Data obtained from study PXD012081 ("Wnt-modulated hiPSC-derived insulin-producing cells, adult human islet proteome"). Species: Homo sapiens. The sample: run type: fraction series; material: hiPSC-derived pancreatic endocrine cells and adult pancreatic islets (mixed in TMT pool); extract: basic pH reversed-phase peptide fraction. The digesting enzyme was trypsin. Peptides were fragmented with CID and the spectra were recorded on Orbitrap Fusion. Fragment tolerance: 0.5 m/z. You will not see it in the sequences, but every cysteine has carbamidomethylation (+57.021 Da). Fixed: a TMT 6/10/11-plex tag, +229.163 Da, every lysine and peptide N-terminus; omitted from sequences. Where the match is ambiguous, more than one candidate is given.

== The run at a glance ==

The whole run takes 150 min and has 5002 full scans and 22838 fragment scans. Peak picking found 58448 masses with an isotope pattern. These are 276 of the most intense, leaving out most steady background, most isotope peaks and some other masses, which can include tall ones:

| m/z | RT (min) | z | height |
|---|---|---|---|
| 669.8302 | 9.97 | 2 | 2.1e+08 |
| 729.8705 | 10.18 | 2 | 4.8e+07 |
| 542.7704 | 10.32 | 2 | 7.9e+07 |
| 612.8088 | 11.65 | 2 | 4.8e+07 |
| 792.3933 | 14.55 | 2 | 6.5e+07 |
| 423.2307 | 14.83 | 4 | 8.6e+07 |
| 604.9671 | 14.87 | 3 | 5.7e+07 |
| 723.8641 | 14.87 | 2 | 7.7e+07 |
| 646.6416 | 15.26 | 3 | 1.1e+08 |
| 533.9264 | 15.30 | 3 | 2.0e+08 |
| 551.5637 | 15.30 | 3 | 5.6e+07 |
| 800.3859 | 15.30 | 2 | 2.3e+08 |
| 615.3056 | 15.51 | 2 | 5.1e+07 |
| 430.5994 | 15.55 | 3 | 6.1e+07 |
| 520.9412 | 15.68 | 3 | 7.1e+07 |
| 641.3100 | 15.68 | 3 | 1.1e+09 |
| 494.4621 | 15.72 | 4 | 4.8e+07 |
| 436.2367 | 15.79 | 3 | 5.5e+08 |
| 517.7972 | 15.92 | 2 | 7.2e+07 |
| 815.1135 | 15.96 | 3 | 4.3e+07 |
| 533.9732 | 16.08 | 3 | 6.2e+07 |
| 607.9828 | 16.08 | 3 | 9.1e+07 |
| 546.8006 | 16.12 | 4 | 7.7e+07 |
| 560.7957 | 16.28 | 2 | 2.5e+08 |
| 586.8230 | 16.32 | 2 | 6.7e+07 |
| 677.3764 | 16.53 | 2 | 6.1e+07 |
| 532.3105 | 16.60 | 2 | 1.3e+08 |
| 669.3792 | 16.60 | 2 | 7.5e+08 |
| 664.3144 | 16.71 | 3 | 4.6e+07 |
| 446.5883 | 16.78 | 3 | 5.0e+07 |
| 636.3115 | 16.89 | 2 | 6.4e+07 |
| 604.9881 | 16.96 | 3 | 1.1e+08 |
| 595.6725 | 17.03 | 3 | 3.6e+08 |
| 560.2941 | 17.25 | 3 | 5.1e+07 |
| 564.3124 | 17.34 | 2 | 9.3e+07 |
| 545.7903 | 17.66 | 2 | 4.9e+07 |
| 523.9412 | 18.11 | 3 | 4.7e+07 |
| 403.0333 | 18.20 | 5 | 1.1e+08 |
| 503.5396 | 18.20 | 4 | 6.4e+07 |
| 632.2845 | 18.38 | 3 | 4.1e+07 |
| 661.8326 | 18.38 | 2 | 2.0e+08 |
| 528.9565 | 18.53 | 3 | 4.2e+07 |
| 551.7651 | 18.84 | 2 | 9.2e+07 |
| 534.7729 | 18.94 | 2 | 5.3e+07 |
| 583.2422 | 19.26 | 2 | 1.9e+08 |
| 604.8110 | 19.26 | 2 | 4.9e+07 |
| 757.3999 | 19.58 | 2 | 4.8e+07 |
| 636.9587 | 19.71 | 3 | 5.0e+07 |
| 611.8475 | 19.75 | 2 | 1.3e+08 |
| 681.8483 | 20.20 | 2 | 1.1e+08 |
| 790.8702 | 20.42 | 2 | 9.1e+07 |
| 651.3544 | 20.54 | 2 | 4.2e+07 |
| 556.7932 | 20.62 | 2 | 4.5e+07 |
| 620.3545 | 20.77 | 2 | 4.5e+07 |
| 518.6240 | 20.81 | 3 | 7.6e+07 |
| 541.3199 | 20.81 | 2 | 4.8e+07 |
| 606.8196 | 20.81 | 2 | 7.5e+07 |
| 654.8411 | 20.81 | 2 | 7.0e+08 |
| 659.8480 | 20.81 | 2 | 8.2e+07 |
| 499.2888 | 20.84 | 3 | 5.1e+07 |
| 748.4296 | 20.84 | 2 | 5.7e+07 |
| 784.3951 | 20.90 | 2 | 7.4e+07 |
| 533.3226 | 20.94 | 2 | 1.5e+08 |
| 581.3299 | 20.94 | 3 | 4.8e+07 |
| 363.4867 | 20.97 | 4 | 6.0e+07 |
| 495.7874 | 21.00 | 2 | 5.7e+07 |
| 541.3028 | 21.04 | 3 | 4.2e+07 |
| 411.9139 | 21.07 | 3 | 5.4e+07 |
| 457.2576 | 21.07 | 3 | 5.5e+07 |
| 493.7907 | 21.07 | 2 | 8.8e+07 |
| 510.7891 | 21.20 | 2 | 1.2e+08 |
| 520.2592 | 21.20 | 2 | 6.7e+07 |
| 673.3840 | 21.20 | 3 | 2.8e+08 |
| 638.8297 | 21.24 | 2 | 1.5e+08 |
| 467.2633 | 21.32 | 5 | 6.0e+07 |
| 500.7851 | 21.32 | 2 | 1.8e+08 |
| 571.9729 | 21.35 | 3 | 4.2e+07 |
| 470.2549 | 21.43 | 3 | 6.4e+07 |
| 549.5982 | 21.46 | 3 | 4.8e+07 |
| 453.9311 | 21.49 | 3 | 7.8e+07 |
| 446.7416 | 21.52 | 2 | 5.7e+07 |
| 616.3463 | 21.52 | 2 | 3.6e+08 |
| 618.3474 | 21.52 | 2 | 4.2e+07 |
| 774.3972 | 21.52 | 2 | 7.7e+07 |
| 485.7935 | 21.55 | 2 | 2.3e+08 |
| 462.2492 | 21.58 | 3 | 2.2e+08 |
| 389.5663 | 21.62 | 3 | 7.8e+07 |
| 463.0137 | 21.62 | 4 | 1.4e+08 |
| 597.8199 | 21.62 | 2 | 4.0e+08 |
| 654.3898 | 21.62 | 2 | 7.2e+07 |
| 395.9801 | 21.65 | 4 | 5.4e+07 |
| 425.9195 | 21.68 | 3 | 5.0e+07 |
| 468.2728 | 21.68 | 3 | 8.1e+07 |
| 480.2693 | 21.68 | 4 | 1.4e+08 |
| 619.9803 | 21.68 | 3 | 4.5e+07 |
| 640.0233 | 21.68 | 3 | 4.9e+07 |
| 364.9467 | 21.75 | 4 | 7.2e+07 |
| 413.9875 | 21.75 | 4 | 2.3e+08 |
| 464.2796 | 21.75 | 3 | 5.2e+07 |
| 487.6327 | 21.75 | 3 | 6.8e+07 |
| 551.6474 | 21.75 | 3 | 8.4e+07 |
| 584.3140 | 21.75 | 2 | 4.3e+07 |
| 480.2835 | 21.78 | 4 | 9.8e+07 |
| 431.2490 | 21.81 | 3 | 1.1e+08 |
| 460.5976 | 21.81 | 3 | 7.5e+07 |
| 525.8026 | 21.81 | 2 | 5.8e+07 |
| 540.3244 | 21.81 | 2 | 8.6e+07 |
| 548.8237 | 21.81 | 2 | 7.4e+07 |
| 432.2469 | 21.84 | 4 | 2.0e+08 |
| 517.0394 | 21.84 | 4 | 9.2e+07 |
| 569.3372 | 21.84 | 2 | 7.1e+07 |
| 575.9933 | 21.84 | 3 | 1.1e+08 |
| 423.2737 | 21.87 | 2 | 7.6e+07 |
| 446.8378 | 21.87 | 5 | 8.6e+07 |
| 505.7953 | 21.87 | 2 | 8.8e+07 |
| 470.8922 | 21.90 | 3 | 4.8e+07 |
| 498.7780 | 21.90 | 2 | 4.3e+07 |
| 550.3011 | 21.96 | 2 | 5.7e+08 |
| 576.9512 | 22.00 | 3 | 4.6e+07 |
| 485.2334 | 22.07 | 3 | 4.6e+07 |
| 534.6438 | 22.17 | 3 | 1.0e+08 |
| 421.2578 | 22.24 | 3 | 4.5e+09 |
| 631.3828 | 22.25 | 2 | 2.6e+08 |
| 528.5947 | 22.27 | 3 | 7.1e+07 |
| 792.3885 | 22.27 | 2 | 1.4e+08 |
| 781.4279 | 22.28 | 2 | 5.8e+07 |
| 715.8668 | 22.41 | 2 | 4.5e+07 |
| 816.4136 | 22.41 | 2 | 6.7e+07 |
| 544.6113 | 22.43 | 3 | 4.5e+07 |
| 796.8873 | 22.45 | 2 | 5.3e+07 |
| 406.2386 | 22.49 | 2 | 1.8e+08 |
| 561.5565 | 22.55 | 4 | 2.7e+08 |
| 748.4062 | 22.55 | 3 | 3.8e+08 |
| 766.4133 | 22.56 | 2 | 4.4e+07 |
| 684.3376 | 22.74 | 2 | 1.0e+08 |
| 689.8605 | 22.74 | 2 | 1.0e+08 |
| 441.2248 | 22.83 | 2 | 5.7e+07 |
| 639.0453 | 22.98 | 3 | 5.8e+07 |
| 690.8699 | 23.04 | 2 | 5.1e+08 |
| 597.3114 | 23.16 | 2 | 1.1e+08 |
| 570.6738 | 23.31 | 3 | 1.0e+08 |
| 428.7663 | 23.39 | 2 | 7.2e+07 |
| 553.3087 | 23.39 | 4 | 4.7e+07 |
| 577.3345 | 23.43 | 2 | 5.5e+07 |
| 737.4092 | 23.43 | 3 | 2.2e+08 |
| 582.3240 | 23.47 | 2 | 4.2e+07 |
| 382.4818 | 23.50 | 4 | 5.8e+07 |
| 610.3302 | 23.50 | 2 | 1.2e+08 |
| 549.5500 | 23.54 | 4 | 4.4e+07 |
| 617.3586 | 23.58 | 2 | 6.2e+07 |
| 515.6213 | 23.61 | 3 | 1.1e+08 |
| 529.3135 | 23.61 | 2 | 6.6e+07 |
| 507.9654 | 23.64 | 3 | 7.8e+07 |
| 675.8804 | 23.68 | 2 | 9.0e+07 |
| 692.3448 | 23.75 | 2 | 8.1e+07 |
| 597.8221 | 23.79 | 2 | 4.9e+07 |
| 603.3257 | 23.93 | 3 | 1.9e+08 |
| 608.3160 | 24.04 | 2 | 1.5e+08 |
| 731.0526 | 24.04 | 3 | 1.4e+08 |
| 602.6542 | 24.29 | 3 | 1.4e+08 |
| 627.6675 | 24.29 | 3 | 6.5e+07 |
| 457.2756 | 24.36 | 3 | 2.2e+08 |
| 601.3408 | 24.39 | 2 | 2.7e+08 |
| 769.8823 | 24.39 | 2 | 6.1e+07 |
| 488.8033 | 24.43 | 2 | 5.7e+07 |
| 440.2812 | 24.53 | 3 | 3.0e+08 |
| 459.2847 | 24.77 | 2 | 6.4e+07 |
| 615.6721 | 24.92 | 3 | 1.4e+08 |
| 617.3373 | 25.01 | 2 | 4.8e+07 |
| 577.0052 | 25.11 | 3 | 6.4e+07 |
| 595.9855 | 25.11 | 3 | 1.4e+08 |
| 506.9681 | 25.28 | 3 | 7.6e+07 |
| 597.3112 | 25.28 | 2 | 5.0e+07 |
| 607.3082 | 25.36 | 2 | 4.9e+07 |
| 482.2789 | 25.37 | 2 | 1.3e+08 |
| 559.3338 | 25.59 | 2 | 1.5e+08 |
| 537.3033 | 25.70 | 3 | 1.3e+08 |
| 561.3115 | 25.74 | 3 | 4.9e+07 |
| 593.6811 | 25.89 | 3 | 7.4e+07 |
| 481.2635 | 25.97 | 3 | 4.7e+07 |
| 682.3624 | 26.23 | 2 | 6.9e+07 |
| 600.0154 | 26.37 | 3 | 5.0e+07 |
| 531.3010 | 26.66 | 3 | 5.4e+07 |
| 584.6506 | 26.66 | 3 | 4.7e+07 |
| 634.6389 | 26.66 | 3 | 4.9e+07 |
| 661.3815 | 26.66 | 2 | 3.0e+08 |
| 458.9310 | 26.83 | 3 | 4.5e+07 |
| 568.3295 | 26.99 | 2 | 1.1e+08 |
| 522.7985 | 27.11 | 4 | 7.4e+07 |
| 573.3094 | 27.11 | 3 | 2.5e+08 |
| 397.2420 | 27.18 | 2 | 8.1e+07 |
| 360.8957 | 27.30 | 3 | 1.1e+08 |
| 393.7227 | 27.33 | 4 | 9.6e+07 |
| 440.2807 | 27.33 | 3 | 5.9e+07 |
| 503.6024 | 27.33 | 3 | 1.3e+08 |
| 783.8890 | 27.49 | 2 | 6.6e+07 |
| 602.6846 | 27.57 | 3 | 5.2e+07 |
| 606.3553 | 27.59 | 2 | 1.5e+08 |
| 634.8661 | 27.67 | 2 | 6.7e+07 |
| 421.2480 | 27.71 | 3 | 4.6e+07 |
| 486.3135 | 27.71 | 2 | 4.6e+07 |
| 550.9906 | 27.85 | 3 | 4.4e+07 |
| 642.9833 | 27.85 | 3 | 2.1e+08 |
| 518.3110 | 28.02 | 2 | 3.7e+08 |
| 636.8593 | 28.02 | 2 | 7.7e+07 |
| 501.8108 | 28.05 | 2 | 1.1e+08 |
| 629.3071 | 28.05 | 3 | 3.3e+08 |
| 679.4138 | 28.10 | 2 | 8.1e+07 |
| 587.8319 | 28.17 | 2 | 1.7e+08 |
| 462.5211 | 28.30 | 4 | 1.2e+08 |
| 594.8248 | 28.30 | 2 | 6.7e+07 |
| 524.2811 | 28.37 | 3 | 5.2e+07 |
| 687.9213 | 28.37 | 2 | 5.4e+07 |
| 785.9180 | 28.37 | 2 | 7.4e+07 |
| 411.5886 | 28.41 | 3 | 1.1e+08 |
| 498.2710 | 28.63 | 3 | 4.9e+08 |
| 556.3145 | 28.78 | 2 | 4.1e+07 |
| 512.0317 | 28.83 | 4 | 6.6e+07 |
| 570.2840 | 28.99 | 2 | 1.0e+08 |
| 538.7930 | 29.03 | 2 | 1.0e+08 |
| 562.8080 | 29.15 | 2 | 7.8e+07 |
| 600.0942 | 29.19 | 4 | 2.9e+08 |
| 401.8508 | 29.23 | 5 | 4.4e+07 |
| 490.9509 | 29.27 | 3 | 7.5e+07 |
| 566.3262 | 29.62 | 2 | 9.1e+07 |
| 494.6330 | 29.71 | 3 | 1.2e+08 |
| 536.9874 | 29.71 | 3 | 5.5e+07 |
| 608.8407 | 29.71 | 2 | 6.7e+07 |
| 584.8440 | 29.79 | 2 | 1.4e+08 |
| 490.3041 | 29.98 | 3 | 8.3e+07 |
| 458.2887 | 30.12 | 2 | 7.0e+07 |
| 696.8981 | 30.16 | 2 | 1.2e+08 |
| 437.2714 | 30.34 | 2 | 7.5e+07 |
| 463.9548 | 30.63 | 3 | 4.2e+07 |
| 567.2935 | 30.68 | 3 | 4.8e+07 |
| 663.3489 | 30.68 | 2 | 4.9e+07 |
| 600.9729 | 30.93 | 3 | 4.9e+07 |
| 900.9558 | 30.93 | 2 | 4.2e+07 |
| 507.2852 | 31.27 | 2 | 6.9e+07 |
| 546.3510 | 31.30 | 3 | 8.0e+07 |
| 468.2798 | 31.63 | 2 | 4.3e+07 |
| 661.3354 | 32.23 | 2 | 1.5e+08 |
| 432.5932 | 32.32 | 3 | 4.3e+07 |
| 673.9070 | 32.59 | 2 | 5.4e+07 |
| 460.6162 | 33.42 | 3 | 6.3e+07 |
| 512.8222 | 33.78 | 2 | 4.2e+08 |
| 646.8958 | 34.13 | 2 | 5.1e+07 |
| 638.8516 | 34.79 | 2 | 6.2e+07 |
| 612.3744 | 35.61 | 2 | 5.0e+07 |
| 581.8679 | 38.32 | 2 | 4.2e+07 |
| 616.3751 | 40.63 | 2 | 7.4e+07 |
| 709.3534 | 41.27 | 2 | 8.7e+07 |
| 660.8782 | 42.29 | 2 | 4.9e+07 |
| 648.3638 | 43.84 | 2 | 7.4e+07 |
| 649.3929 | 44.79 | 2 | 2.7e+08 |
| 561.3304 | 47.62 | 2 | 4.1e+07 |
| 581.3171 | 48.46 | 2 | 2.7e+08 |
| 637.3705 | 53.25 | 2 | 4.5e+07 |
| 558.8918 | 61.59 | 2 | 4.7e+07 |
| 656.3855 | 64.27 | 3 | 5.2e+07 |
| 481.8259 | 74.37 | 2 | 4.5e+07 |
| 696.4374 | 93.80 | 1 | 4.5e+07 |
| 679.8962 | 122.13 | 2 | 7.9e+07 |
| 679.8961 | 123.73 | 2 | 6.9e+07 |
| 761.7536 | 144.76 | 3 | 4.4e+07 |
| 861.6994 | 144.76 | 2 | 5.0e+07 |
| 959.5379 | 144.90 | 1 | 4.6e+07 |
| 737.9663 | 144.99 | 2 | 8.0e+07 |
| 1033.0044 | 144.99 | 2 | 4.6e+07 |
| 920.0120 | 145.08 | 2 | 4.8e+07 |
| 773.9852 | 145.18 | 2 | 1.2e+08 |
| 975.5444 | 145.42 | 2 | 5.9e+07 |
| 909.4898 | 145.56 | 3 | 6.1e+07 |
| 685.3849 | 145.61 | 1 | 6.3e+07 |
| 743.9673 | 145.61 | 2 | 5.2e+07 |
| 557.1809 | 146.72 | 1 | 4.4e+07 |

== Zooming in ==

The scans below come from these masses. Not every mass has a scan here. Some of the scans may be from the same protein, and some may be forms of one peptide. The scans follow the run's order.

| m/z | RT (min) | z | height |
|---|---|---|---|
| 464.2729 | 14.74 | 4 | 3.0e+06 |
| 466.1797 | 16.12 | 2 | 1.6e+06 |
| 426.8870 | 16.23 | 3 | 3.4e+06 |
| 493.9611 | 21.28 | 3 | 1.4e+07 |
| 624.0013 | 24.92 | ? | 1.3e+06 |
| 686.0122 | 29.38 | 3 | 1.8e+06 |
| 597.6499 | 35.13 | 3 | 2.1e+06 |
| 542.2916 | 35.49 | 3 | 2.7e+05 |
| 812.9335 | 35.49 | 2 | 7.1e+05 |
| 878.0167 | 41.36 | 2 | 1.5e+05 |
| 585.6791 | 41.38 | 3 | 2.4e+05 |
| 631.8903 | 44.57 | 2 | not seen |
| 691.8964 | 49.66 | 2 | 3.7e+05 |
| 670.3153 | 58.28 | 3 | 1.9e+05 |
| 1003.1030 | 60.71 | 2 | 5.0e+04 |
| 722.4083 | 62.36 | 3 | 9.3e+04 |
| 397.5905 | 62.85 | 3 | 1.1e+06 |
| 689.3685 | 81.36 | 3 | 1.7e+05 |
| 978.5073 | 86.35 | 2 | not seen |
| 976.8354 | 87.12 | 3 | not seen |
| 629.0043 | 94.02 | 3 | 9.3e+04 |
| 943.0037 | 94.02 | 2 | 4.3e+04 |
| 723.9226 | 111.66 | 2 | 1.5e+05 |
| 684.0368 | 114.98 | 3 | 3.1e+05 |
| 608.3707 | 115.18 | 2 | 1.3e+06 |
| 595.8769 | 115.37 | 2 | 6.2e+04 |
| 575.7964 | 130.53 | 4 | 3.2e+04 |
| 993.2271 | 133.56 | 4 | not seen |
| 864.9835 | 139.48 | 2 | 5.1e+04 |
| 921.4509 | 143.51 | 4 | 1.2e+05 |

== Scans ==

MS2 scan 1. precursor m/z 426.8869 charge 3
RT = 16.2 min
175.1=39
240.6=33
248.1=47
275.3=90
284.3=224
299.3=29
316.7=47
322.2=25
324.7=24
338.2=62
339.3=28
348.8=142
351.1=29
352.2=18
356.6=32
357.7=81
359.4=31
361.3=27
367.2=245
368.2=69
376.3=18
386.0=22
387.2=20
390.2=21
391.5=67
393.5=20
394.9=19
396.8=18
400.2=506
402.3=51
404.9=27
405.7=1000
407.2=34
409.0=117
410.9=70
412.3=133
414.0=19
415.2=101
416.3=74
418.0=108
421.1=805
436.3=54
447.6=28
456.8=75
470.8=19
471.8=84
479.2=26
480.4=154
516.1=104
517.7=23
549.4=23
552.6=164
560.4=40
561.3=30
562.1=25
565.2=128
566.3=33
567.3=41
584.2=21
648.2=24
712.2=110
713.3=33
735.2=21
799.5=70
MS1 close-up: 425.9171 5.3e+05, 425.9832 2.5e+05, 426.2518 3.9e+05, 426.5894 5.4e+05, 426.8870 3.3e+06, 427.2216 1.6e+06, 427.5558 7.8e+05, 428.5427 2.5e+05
Labelled peaks:
mz,ion
175.1,y1
322.2,y2
436.3,y3
565.2,y4
712.2,y5
356.6,y5++
400.2,y6++
456.8,y7++
367.2,b1
480.4,b2
567.3,b3
284.3,b3++
357.7,b4++
479.2,b6++
552.6,b7++
348.8,b4-H2O++
421.1,p-H2O+++
368.2,b1 iso1
566.3,y4 iso1
713.3,y5 iso1
First choice: HISM[+15.9949]ENFR
Confidence in the match: 0.99
From: Clusterin-associated protein 1 (CLUAP1, Q96AJ1)

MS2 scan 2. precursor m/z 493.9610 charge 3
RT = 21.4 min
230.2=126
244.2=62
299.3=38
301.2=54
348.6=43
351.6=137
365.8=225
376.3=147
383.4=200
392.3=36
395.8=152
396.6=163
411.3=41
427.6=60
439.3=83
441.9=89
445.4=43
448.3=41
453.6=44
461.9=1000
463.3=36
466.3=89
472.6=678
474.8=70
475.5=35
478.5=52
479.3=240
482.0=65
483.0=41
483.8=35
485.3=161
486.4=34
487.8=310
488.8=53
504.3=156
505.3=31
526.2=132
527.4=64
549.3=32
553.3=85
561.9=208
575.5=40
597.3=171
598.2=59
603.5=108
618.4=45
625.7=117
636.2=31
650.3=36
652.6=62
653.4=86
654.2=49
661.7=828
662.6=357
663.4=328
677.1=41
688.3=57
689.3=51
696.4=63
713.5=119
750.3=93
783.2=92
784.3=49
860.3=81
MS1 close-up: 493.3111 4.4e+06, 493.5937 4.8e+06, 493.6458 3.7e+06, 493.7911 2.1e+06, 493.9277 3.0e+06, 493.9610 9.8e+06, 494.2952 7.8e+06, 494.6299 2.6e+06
Labelled peaks:
mz,ion
376.3,y1
504.3,y2
603.5,y3
575.5,y7++
301.2,b3++
365.8,b4++
439.3,b5++
505.3,y2 iso1
First choice: TRNEFVQK
Confidence in the match: 0.99
From: Protein polybromo-1 (PBRM1, Q86U86)

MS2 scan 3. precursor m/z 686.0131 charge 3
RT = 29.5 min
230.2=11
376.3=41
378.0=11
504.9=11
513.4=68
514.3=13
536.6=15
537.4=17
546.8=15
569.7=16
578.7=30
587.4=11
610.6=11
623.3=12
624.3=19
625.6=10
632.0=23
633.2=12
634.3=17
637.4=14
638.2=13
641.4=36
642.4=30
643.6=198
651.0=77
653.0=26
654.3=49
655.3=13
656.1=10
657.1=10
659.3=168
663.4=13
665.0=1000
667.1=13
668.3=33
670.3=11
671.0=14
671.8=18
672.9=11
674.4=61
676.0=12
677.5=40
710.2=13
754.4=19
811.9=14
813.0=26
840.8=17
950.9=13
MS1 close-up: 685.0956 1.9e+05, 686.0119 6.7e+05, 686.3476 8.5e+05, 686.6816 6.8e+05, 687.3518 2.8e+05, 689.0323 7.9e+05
Labelled peaks:
mz,ion
376.3,y1
513.4,y2
641.4,y3
665.0,y9-H2O++
643.6,b9-NH3++
514.3,y2 iso1
First choice: EM[+15.9949]GFTNM[+15.9949]TEIQHK
Confidence in the match: 0.99
From: ATP-dependent RNA helicase DDX18 (DDX18, Q9NVP1)

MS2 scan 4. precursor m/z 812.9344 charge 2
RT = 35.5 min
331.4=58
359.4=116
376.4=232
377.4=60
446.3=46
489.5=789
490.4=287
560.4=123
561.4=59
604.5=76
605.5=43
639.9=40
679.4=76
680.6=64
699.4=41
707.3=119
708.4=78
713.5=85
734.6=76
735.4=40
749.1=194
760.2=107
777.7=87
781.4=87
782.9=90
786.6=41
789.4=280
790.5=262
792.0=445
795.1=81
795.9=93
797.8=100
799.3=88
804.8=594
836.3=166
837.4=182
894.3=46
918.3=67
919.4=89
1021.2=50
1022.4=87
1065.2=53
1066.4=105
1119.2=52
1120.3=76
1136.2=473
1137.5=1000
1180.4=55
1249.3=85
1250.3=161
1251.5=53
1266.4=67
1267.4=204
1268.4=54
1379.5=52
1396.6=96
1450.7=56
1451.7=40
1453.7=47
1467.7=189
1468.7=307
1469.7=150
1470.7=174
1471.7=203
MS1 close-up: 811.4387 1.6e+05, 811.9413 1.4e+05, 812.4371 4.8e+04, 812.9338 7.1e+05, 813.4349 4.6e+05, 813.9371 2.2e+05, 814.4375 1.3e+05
Labelled peaks:
mz,ion
376.4,y1
489.5,y2
604.5,y3
789.4,y5
446.3,b2
560.4,b3
707.3,b4
836.3,b5
331.4,a1
679.4,a4
359.4,b1 or y1-NH3
804.8,p-NH3++
377.4,y1 iso1
490.4,y2 iso1
561.4,b3 iso1
First choice: ESNFEGQDIK
Confidence in the match: 0.99
From: Ankyrin-2 (ANK2, Q01484)

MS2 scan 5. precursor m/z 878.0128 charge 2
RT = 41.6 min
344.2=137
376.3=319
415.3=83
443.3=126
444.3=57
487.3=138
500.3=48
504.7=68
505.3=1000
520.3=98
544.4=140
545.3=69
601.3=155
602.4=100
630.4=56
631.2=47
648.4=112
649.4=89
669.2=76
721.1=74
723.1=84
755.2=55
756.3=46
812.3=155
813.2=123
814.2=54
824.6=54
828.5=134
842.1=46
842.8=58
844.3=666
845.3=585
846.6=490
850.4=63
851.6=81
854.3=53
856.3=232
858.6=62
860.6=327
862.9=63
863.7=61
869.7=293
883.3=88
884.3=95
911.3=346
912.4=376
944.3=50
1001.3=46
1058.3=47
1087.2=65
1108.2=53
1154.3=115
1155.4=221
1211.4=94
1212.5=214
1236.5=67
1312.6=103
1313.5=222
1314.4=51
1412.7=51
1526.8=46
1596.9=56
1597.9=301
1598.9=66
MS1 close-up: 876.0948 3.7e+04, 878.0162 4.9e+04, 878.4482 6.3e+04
Labelled peaks:
mz,ion
376.3,y1
520.3,y3
648.4,y4
844.3,y6
1211.4,y11
1312.6,y12
344.2,b1
443.3,b2
544.4,b3
601.3,b4
755.2,b6
812.3,b7
911.3,b8
630.4,y4-H2O
415.3,a2
First choice: NVTGPGGVPVQGSK
Confidence in the match: 0.99
From: Y-box-binding protein 1 (YBX1, P67809)

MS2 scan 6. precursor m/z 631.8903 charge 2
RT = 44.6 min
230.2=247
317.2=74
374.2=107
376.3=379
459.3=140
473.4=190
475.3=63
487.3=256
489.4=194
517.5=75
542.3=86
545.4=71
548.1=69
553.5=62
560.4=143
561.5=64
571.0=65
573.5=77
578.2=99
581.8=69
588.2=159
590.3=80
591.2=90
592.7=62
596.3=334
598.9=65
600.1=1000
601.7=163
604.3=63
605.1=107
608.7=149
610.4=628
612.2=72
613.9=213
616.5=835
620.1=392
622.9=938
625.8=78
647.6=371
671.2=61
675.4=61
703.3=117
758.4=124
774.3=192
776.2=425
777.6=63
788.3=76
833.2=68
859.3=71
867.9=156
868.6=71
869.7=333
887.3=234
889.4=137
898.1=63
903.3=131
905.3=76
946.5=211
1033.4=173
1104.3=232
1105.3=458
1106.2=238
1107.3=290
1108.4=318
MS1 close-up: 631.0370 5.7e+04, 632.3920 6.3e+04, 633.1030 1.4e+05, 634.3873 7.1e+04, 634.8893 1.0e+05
Labelled peaks:
mz,ion
376.3,y1
489.4,y2
560.4,y3
647.6,y4
776.2,y5
889.4,y6
946.5,y7
317.2,b1
374.2,b2
487.3,b3
616.5,b4
703.3,b5
774.3,b6
887.3,b7
542.3,y3-H2O
758.4,y5-H2O
459.3,a3
675.4,a5
622.9,p-H2O++
561.5,y3 iso1
First choice: SGIESALK
Confidence in the match: 0.99
From: Intraflagellar transport protein 57 homolog (IFT57, Q9NWB7)

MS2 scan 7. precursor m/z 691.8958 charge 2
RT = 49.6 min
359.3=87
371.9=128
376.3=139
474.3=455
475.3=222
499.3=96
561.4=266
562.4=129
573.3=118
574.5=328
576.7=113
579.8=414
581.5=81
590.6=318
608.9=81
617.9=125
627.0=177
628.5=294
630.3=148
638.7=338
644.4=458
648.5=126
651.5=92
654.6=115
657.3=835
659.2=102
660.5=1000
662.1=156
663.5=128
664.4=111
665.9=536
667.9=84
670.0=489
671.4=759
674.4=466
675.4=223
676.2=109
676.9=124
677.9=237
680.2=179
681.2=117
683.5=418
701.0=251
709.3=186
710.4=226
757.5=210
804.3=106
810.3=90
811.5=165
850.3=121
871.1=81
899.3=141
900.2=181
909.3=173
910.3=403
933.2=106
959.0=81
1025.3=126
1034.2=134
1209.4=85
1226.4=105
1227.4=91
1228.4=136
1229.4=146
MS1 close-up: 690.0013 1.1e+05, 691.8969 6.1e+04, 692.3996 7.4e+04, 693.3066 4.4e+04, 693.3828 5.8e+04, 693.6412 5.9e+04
Labelled peaks:
mz,ion
709.3,y7
359.3,b1
474.3,b2
573.3,b3
674.4,b4
810.3,y8 or b6-H2O
675.4,b4 iso1
First choice: EDVTPGAPVLR
Confidence in the match: 0.90
From: Cadherin EGF LAG seven-pass G-type receptor 2 (CELSR2, Q9HCU4)

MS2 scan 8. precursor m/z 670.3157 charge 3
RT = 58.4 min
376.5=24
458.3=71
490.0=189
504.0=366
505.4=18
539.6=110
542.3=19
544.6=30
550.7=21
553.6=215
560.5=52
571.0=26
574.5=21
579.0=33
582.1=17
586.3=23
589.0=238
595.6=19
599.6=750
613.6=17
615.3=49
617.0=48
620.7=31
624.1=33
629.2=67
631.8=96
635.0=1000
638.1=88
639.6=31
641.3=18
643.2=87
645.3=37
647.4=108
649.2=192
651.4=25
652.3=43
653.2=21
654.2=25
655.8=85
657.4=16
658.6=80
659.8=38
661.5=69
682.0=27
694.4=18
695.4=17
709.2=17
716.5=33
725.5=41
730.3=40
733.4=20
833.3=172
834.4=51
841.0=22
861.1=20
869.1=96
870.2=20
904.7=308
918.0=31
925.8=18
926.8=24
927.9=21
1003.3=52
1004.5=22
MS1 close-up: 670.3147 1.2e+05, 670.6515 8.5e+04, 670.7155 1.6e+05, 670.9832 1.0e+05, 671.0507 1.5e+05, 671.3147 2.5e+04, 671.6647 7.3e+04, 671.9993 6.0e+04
Labelled peaks:
mz,ion
647.4,y6
904.7,y8
571.0,y10++
652.3,b3
869.1,b5
504.0,b6++
553.6,b7++
589.0,b8++
918.0,b14++
629.2,y6-H2O
833.3,y7 or y14++
653.2,b3 iso1
870.2,b5 iso1
First choice: DFCGCHVAWSGSQLR
Confidence in the match: 0.99
From: Alpha-N-acetylglucosaminidase (NAGLU, P54802)

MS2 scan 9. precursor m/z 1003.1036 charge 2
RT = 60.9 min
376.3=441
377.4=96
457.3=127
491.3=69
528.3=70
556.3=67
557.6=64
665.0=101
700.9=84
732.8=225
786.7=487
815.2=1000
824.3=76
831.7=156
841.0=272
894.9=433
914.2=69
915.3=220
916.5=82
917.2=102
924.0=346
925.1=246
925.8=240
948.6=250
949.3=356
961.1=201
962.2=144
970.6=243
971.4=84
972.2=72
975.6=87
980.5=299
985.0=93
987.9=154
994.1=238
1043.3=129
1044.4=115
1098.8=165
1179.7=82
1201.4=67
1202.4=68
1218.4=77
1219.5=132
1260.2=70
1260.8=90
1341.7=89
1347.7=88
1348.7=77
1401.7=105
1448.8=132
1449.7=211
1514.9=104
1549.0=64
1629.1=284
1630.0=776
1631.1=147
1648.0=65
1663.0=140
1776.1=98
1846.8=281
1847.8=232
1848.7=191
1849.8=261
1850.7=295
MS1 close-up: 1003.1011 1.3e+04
Labelled peaks:
mz,ion
376.3,y1
491.3,y2
1347.7,y7
1448.8,y8
831.7,y10++
457.3,b2
556.3,b3
786.7,b5
1629.1,b10
815.2,b10++
528.3,a3
377.4,y1 iso1
1348.7,y7 iso1
First choice: LNVTEQEKIDK isolated at M+1
Confidence in the match: 0.70
Also possible: LNVTEQ[+0.9840]EKIDK, 0.25
From: Alpha-enolase (ENO1, P06733)

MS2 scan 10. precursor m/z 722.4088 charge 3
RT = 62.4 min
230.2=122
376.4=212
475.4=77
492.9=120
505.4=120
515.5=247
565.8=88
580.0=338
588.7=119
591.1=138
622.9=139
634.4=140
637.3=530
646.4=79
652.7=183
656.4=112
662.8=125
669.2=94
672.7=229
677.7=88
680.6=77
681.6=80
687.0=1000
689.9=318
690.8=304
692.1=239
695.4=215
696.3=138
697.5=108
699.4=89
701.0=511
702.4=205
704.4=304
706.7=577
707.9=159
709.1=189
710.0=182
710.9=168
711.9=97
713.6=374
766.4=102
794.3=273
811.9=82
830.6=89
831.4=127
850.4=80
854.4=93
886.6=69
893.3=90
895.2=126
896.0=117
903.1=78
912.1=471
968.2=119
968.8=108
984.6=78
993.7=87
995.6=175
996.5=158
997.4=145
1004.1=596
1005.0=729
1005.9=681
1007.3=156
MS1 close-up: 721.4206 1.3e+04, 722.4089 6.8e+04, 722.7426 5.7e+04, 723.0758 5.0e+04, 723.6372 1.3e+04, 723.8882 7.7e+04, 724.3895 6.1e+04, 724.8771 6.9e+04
Labelled peaks:
mz,ion
376.4,y1
505.4,y2
634.4,y3
794.3,y4
893.3,y5
811.9,y9++
912.1,y11++
580.0,b6++
637.3,b7++
766.4,b9++
896.0,b11++
903.1,y11-H2O++
677.7,b8-H2O++
886.6,b11-H2O++
515.5,b5++ or a3
First choice: ISLKEENVCEEK
Confidence in the match: 0.99
From: Terminal uridylyltransferase 7 (TUT7, Q5VYS8)

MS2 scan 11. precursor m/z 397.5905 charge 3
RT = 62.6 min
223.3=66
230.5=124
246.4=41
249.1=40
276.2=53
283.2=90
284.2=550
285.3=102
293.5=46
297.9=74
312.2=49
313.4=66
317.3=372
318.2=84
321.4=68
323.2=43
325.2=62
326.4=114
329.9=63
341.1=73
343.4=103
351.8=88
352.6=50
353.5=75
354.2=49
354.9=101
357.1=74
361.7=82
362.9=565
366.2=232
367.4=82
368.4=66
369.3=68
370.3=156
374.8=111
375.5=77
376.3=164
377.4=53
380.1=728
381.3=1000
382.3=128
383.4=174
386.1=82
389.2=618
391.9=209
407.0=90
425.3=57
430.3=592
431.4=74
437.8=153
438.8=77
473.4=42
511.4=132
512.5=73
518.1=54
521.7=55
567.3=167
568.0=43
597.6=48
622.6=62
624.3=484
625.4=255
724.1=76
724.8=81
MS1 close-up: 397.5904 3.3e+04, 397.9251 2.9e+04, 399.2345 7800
Labelled peaks:
mz,ion
317.3,y3
430.3,y4
567.3,y5
284.2,y5++
376.3,y7++
343.4,b1
511.4,b3
624.3,b4
381.3,b5++
437.8,b6++
473.4,b7++
391.9,p-H2O+++
431.4,y4 iso1
625.4,b4 iso1
First choice: LPALHIAAR
Confidence in the match: 0.90
From: Ankyrin-2 (ANK2, Q01484) (or a close relative)

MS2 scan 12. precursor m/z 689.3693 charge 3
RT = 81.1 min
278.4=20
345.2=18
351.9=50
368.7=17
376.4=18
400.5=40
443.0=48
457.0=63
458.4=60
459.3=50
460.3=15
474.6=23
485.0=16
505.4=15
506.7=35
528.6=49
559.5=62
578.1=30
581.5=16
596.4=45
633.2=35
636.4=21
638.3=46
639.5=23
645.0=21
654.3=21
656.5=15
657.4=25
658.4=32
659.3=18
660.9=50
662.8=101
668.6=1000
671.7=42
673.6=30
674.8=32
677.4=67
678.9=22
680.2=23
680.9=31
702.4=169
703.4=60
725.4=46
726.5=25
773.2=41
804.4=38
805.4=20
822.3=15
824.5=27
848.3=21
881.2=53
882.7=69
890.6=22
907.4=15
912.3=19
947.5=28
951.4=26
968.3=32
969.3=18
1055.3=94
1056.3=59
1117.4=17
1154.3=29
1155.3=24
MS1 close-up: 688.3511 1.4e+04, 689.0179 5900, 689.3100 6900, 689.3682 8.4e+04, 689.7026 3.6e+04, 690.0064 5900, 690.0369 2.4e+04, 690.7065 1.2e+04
Labelled peaks:
mz,ion
596.4,y5
725.4,y6
824.5,y7
1055.3,y10
458.4,b2
702.4,b4
804.4,b13++
662.8,b11-H2O++ or b11-NH3++
703.4,b4 iso1
726.5,y6 iso1
1056.3,y10 iso1
First choice: DIPM[+15.9949]PLVSSGVEHGNLR
Confidence in the match: 0.99
From: Elongator complex protein 3 (ELP3, Q9H9T3)

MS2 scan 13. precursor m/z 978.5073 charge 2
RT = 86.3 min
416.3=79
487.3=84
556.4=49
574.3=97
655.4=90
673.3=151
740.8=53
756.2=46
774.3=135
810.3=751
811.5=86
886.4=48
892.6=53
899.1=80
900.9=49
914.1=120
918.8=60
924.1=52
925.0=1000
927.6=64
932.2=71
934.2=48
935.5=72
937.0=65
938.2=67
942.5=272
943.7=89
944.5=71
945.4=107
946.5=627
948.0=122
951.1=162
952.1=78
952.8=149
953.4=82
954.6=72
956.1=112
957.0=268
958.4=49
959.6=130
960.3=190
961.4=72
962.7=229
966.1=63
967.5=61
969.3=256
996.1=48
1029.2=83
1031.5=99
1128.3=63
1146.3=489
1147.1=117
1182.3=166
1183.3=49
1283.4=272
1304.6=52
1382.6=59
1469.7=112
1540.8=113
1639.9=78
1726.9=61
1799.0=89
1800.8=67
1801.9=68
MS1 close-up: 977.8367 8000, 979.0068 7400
Labelled peaks:
mz,ion
810.3,y7
925.0,y8
1182.3,y10
1283.4,y11
1382.6,y12
1469.7,y13
1540.8,y14
416.3,b2
487.3,b3
574.3,b4
673.3,b5
774.3,b6
960.3,b7
1031.5,b8
1146.3,b9
1304.6,b11
556.4,b4-H2O
655.4,b5-H2O
756.2,b6-H2O
942.5,b7-H2O
1128.3,b9-H2O
969.3,p-H2O++
811.5,y7 iso1
943.7,b7-H2O iso1
961.4,b7 iso1
1147.1,b9 iso1
1183.3,y10 iso1
First choice: SVASVTWADGTTNVYR
Confidence in the match: 0.99
From: E3 ubiquitin-protein ligase MIB2 (MIB2, Q96AX9)

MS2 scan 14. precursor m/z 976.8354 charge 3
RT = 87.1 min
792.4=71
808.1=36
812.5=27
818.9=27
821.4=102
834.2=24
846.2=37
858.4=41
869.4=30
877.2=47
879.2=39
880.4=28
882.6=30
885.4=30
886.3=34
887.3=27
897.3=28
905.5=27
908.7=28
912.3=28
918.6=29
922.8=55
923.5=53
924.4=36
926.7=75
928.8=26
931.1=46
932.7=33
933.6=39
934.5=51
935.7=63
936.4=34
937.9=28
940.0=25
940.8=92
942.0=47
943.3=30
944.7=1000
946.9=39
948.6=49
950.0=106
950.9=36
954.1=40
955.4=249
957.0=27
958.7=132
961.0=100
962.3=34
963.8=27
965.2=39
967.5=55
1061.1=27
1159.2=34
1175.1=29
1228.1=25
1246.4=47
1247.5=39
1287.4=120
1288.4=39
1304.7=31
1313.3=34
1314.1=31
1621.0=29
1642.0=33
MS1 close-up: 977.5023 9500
Labelled peaks:
mz,ion
846.2,y8
1246.4,y12
821.4,y16++
885.4,y17++
944.7,b8
1287.4,b12
955.4,y19-H2O++
1247.5,y12 iso1
1288.4,b12 iso1
First choice: AEAGADTVGSAQPQAVANSQSETLLGAR
Confidence in the match: 0.90
From: Armadillo repeat-containing X-linked protein 4 (ARMCX4, Q5H9R4)

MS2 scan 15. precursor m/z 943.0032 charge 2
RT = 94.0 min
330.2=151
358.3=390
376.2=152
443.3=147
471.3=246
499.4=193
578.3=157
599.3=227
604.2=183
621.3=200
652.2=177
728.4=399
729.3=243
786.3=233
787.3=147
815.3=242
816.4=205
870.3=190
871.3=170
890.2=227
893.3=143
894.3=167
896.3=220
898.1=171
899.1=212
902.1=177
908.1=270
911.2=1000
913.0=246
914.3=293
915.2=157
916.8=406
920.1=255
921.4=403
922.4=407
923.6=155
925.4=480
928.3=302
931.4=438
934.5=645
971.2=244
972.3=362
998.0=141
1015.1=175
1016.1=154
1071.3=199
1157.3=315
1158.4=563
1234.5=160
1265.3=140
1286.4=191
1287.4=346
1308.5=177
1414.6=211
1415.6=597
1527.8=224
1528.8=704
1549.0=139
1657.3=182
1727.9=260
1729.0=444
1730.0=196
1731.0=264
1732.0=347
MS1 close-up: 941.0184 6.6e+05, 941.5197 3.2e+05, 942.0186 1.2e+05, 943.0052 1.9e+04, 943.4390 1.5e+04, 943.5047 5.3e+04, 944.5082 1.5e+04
Labelled peaks:
mz,ion
652.2,y5
870.3,y7
971.2,y8
1157.3,y10
1286.4,y11
1414.6,y12
1527.8,y13
358.3,b1
471.3,b2
599.3,b3
728.4,b4
815.3,b5
914.3,b6
896.3,b6-H2O
330.2,a1
443.3,a2
729.3,b4 iso1
915.2,b6 iso1
First choice: QIQESVTFASQVYR
Confidence in the match: 0.99
From: Ankyrin-2 (ANK2, Q01484)

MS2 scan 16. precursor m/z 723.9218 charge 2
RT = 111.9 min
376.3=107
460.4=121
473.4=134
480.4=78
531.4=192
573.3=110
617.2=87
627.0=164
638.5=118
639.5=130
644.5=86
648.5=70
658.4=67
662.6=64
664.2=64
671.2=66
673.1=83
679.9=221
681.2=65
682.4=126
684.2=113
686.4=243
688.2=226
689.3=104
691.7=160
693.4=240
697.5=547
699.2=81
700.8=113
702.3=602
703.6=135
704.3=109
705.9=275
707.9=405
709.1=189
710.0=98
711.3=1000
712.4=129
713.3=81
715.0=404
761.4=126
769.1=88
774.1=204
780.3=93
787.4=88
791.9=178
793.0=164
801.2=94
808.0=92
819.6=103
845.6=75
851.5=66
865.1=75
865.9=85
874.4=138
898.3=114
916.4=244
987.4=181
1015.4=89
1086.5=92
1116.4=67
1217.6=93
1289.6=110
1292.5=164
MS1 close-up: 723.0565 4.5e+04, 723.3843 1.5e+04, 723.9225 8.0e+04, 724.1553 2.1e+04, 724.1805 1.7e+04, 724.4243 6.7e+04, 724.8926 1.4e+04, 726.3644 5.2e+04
Labelled peaks:
mz,ion
531.4,y5
761.4,y7
874.4,y8
987.4,y9
1116.4,y10
460.4,b2
573.3,b3
686.4,b4
787.4,b5
916.4,b6
1015.4,b7
1086.5,b8
658.4,a4
715.0,p-H2O++
First choice: TELLTEVASVR
Confidence in the match: 0.99
From: Ankyrin-2 (ANK2, Q01484)

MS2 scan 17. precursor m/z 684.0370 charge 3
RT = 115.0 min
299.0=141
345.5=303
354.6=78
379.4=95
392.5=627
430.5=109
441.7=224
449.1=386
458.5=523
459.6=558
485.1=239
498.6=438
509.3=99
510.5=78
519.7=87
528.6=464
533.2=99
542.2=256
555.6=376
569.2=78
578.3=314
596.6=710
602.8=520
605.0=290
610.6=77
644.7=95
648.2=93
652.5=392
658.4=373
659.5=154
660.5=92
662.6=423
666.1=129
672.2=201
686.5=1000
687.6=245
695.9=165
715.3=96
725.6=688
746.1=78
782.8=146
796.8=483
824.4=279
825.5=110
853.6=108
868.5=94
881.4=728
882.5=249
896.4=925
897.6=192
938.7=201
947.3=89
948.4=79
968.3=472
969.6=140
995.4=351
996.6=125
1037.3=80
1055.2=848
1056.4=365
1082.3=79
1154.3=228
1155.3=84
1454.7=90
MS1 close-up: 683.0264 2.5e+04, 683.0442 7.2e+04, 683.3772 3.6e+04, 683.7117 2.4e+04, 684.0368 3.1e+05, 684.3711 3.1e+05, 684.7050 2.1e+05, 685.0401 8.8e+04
Compared with scan 12, the neutral mass is about 16.00 Da lighter. Recurring here: scan 12's b2, y5, y6 and y7. Shifted by that mass: that scan's b4 to 686.5.
Labelled peaks:
mz,ion
459.6,y4
596.6,y5
299.0,y5++
725.6,y6
824.4,y7
881.4,y8
441.7,y8++
968.3,y9
485.1,y9++
528.6,y10++
853.6,y16++
345.5,b1
458.5,b2
555.6,b3
686.5,b4
896.4,b6
542.2,b8++
1454.7,b12
938.7,b16++
605.0,b10-H2O++
430.5,a2
868.5,a6
578.3,y11++ or y5-H2O
796.8,b13++ or y15++
687.6,b4 iso1
825.5,y7 iso1
882.5,y8 iso1
897.6,b6 iso1
First choice: DIPMPLVSSGVEHGNLR
Confidence in the match: 0.99
From: Elongator complex protein 3 (ELP3, Q9H9T3)

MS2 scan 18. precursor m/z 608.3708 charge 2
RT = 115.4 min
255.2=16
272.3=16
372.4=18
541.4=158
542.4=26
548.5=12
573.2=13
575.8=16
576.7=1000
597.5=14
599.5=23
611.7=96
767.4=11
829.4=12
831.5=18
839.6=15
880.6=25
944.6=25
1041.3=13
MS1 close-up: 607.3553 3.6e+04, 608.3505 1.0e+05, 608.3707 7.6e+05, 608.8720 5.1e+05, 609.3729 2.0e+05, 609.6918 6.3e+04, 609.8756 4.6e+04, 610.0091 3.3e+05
Labelled peaks:
mz,ion
272.3,y2
611.7,y5
831.5,b5
944.6,b6
599.5,p-H2O++
First choice: M[+15.9949]IDLIIPR
Confidence in the match: 0.90
From: Delta-1-pyrroline-5-carboxylate synthase (ALDH18A1, P54886)

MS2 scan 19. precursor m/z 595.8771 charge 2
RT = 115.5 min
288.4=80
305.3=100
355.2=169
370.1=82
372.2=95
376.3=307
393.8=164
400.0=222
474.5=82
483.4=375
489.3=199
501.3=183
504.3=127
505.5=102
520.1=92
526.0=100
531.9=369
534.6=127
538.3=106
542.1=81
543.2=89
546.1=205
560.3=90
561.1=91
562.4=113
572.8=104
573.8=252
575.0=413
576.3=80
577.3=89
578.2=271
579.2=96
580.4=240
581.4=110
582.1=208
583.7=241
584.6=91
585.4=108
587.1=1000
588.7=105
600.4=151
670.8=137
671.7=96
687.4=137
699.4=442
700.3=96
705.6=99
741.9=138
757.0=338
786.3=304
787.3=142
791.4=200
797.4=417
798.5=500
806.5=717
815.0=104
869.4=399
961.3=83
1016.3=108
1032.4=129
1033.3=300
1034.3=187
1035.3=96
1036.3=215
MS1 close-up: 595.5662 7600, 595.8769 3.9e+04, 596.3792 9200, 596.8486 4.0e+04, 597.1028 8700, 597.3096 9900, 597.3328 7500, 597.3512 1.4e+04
Labelled peaks:
mz,ion
791.4,y7
501.3,b3
600.4,b4
699.4,b5
798.5,b6
869.4,b7
372.2,a2
587.1,p-H2O++
700.3,b5 iso1
First choice: GLTVVVAFR
Confidence in the match: 0.99
From: Farnesyl pyrophosphate synthase (FDPS, P14324)

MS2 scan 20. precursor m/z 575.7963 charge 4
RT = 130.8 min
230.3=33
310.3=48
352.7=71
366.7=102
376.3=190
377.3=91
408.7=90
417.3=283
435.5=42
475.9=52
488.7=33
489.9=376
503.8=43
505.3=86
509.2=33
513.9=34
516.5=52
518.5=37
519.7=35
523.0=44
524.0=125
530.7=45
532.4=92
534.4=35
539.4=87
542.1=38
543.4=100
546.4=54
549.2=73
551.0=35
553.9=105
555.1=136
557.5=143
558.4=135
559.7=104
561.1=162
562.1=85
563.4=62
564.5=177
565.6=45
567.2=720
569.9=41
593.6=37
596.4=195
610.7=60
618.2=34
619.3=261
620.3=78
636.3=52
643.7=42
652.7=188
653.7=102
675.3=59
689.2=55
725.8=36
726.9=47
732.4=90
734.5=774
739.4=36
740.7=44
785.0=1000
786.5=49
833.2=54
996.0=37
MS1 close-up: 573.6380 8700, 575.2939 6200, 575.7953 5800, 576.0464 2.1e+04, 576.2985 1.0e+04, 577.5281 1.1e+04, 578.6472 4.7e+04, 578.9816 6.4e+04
Labelled peaks:
mz,ion
564.5,y4
596.4,y9++
652.7,y10++
734.5,y11++
489.9,y11+++
785.0,y12++
505.3,b2
619.3,b3
732.4,b4
417.3,b5++
565.6,y4 iso1
620.3,b3 iso1
First choice: FQNLTYLEQQLEDHHR
Confidence in the match: 0.99
From: Clusterin-associated protein 1 (CLUAP1, Q96AJ1)

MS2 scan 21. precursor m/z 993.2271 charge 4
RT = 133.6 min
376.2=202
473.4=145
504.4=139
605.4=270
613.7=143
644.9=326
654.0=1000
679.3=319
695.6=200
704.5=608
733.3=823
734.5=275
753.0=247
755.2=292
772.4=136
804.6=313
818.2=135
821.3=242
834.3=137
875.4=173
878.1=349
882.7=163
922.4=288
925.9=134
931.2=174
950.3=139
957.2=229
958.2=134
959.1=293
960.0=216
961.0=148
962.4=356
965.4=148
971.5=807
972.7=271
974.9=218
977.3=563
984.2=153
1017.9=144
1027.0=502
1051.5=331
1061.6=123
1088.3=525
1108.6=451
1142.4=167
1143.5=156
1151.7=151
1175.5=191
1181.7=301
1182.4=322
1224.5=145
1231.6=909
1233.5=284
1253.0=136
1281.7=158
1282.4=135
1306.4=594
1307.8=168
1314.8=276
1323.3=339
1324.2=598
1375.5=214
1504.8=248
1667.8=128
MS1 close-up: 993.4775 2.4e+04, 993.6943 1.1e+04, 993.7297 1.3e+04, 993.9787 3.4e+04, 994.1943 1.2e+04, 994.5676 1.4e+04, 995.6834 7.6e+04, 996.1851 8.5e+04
Labelled peaks:
mz,ion
376.2,y1
821.3,y5
922.4,y6
1051.5,y7
1306.4,y10
654.0,y10++
804.6,y13++
878.1,y14++
1151.7,y18++
1233.5,y19++
733.3,b4
1175.5,b8
1375.5,b10
753.0,b11++
1667.8,b12
834.3,b12++
962.4,b14++
1027.0,b15++
1108.6,b16++
1182.4,b17++
1231.6,b18++
1282.4,b19++
950.3,y15-H2O++
1224.5,y19-H2O++
1017.9,b15-H2O++
605.4,y3 or y9++
1088.3,b7 or y17++
First choice: M[+15.9949]QDLPEESSLEYQQEYFVTTPGTETSETQK
Confidence in the match: 0.99
From: Ankyrin-2 (ANK2, Q01484)

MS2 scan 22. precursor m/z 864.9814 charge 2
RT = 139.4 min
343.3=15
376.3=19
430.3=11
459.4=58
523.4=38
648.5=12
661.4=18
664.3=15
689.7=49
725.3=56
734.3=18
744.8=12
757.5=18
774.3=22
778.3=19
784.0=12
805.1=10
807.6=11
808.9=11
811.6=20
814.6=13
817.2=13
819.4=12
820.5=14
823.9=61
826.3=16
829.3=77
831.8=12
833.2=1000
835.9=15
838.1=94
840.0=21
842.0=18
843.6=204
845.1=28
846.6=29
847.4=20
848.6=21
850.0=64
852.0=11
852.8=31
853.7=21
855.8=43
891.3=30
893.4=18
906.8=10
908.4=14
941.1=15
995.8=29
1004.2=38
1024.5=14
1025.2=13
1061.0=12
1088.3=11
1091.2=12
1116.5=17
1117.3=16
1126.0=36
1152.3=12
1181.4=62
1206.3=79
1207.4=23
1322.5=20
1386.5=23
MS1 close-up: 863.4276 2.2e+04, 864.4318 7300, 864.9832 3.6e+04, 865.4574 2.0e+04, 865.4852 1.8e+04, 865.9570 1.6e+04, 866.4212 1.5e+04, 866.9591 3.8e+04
Labelled peaks:
mz,ion
523.4,y2
725.3,y4
838.1,y5
1386.5,y10
891.3,b6
1206.3,b9
855.8,p-H2O++
1207.4,b9 iso1
First choice: ISFSNIISDM[+15.9949]K
Confidence in the match: 0.90
From: Small ribosomal subunit protein mS31 (MRPS31, Q92665)

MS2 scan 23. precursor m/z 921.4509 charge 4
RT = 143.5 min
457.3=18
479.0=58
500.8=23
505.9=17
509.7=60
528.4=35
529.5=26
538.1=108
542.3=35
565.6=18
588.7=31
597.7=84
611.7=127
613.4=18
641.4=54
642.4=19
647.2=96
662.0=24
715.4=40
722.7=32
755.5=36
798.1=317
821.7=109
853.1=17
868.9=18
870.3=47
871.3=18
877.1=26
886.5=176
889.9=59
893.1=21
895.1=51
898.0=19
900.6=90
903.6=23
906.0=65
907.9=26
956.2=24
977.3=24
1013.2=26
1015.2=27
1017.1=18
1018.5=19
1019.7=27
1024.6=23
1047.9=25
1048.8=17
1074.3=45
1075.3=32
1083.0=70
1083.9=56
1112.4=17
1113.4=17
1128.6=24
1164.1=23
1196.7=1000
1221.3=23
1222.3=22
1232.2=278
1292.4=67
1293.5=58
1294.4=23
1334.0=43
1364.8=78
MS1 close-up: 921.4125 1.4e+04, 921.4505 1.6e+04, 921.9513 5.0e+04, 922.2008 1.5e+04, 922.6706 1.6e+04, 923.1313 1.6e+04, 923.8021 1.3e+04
Labelled peaks:
mz,ion
542.3,y5
1083.0,y21++
798.1,y23+++
821.7,y24+++
641.4,b4
755.5,b5
870.3,b6
538.1,b8++
1221.3,b9
611.7,b9++
1292.4,b10
647.2,b10++
642.4,b4 iso1
871.3,b6 iso1
1222.3,b9 iso1
1293.5,b10 iso1
First choice: VQALNDM[+15.9949]GFAPEPAVVM[+31.9898]GHSGEDLPMVAPGNVR
Confidence in the match: 0.20
Also possible: VQALNDM[+15.9949]GFAPEPAVVMGHSGEDLPM[+31.9898]VAPGNVR, 0.10; VQALNDMGFAPEPAVVM[+31.9898]GHSGEDLPM[+15.9949]VAPGNVR, 0.05
From: Neuronal cell adhesion molecule (NRCAM, Q92823), if the peptide is right

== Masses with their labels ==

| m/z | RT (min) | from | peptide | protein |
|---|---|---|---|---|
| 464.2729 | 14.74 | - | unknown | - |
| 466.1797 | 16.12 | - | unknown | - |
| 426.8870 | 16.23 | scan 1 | HISM[+15.9949]ENFR | CLUAP1 |
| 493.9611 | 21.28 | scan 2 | TRNEFVQK | PBRM1 |
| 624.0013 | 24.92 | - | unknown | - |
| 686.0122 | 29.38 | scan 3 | EM[+15.9949]GFTNM[+15.9949]TEIQHK | DDX18 |
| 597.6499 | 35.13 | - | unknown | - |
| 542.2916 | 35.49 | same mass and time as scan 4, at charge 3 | ESNFEGQDIK | ANK2 |
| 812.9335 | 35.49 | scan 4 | ESNFEGQDIK | ANK2 |
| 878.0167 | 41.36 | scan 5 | NVTGPGGVPVQGSK | YBX1 |
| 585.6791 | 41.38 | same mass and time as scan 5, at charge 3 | NVTGPGGVPVQGSK | YBX1 |
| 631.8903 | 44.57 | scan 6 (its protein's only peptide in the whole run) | SGIESALK | IFT57 (rests on one peptide) |
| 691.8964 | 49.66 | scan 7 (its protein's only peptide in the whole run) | EDVTPGAPVLR | CELSR2 (rests on one peptide) |
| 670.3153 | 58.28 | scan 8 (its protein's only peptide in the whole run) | DFCGCHVAWSGSQLR | NAGLU (rests on one peptide) |
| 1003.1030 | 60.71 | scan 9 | LNVTEQEKIDK isolated at M+1 (uncertain) | ENO1 |
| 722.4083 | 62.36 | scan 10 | ISLKEENVCEEK | TUT7 |
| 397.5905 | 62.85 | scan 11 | LPALHIAAR | ANK2 (or a close relative) |
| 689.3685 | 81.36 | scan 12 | DIPM[+15.9949]PLVSSGVEHGNLR | ELP3 |
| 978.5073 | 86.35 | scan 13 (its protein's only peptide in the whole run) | SVASVTWADGTTNVYR | MIB2 (rests on one peptide) |
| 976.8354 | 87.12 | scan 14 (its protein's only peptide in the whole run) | AEAGADTVGSAQPQAVANSQSETLLGAR | ARMCX4 (rests on one peptide) |
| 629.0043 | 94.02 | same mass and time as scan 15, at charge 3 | QIQESVTFASQVYR | ANK2 |
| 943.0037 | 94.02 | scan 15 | QIQESVTFASQVYR | ANK2 |
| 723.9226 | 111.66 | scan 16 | TELLTEVASVR | ANK2 |
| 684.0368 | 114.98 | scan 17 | DIPMPLVSSGVEHGNLR | ELP3 |
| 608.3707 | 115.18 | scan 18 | M[+15.9949]IDLIIPR | ALDH18A1 |
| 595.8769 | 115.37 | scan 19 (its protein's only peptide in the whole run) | GLTVVVAFR | FDPS (rests on one peptide) |
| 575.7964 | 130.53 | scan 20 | FQNLTYLEQQLEDHHR | CLUAP1 |
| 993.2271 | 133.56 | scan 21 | M[+15.9949]QDLPEESSLEYQQEYFVTTPGTETSETQK | ANK2 |
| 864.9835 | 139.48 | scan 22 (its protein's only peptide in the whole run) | ISFSNIISDM[+15.9949]K | MRPS31 (rests on one peptide) |
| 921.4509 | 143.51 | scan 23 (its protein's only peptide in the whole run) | VQALNDM[+15.9949]GFAPEPAVVM[+31.9898]GHSGEDLPMVAPGNVR (only a guess) | NRCAM, if the peptide is right (rests on one peptide) |

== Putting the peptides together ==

- Scans 1 and 20: 2 peptides of Clusterin-associated protein 1 (CLUAP1, Q96AJ1). These scans cover residues 21-28 and 263-278 of its 413 residues.
- Scans 4, 11, 15, 16 and 21: 5 peptides of Ankyrin-2 (ANK2, Q01484). These scans cover residues 193-201, 1306-1319, 2496-2506, 2985-2994 and 3757-3786 of its 3957 residues. 1 of the peptides could also come from a close relative.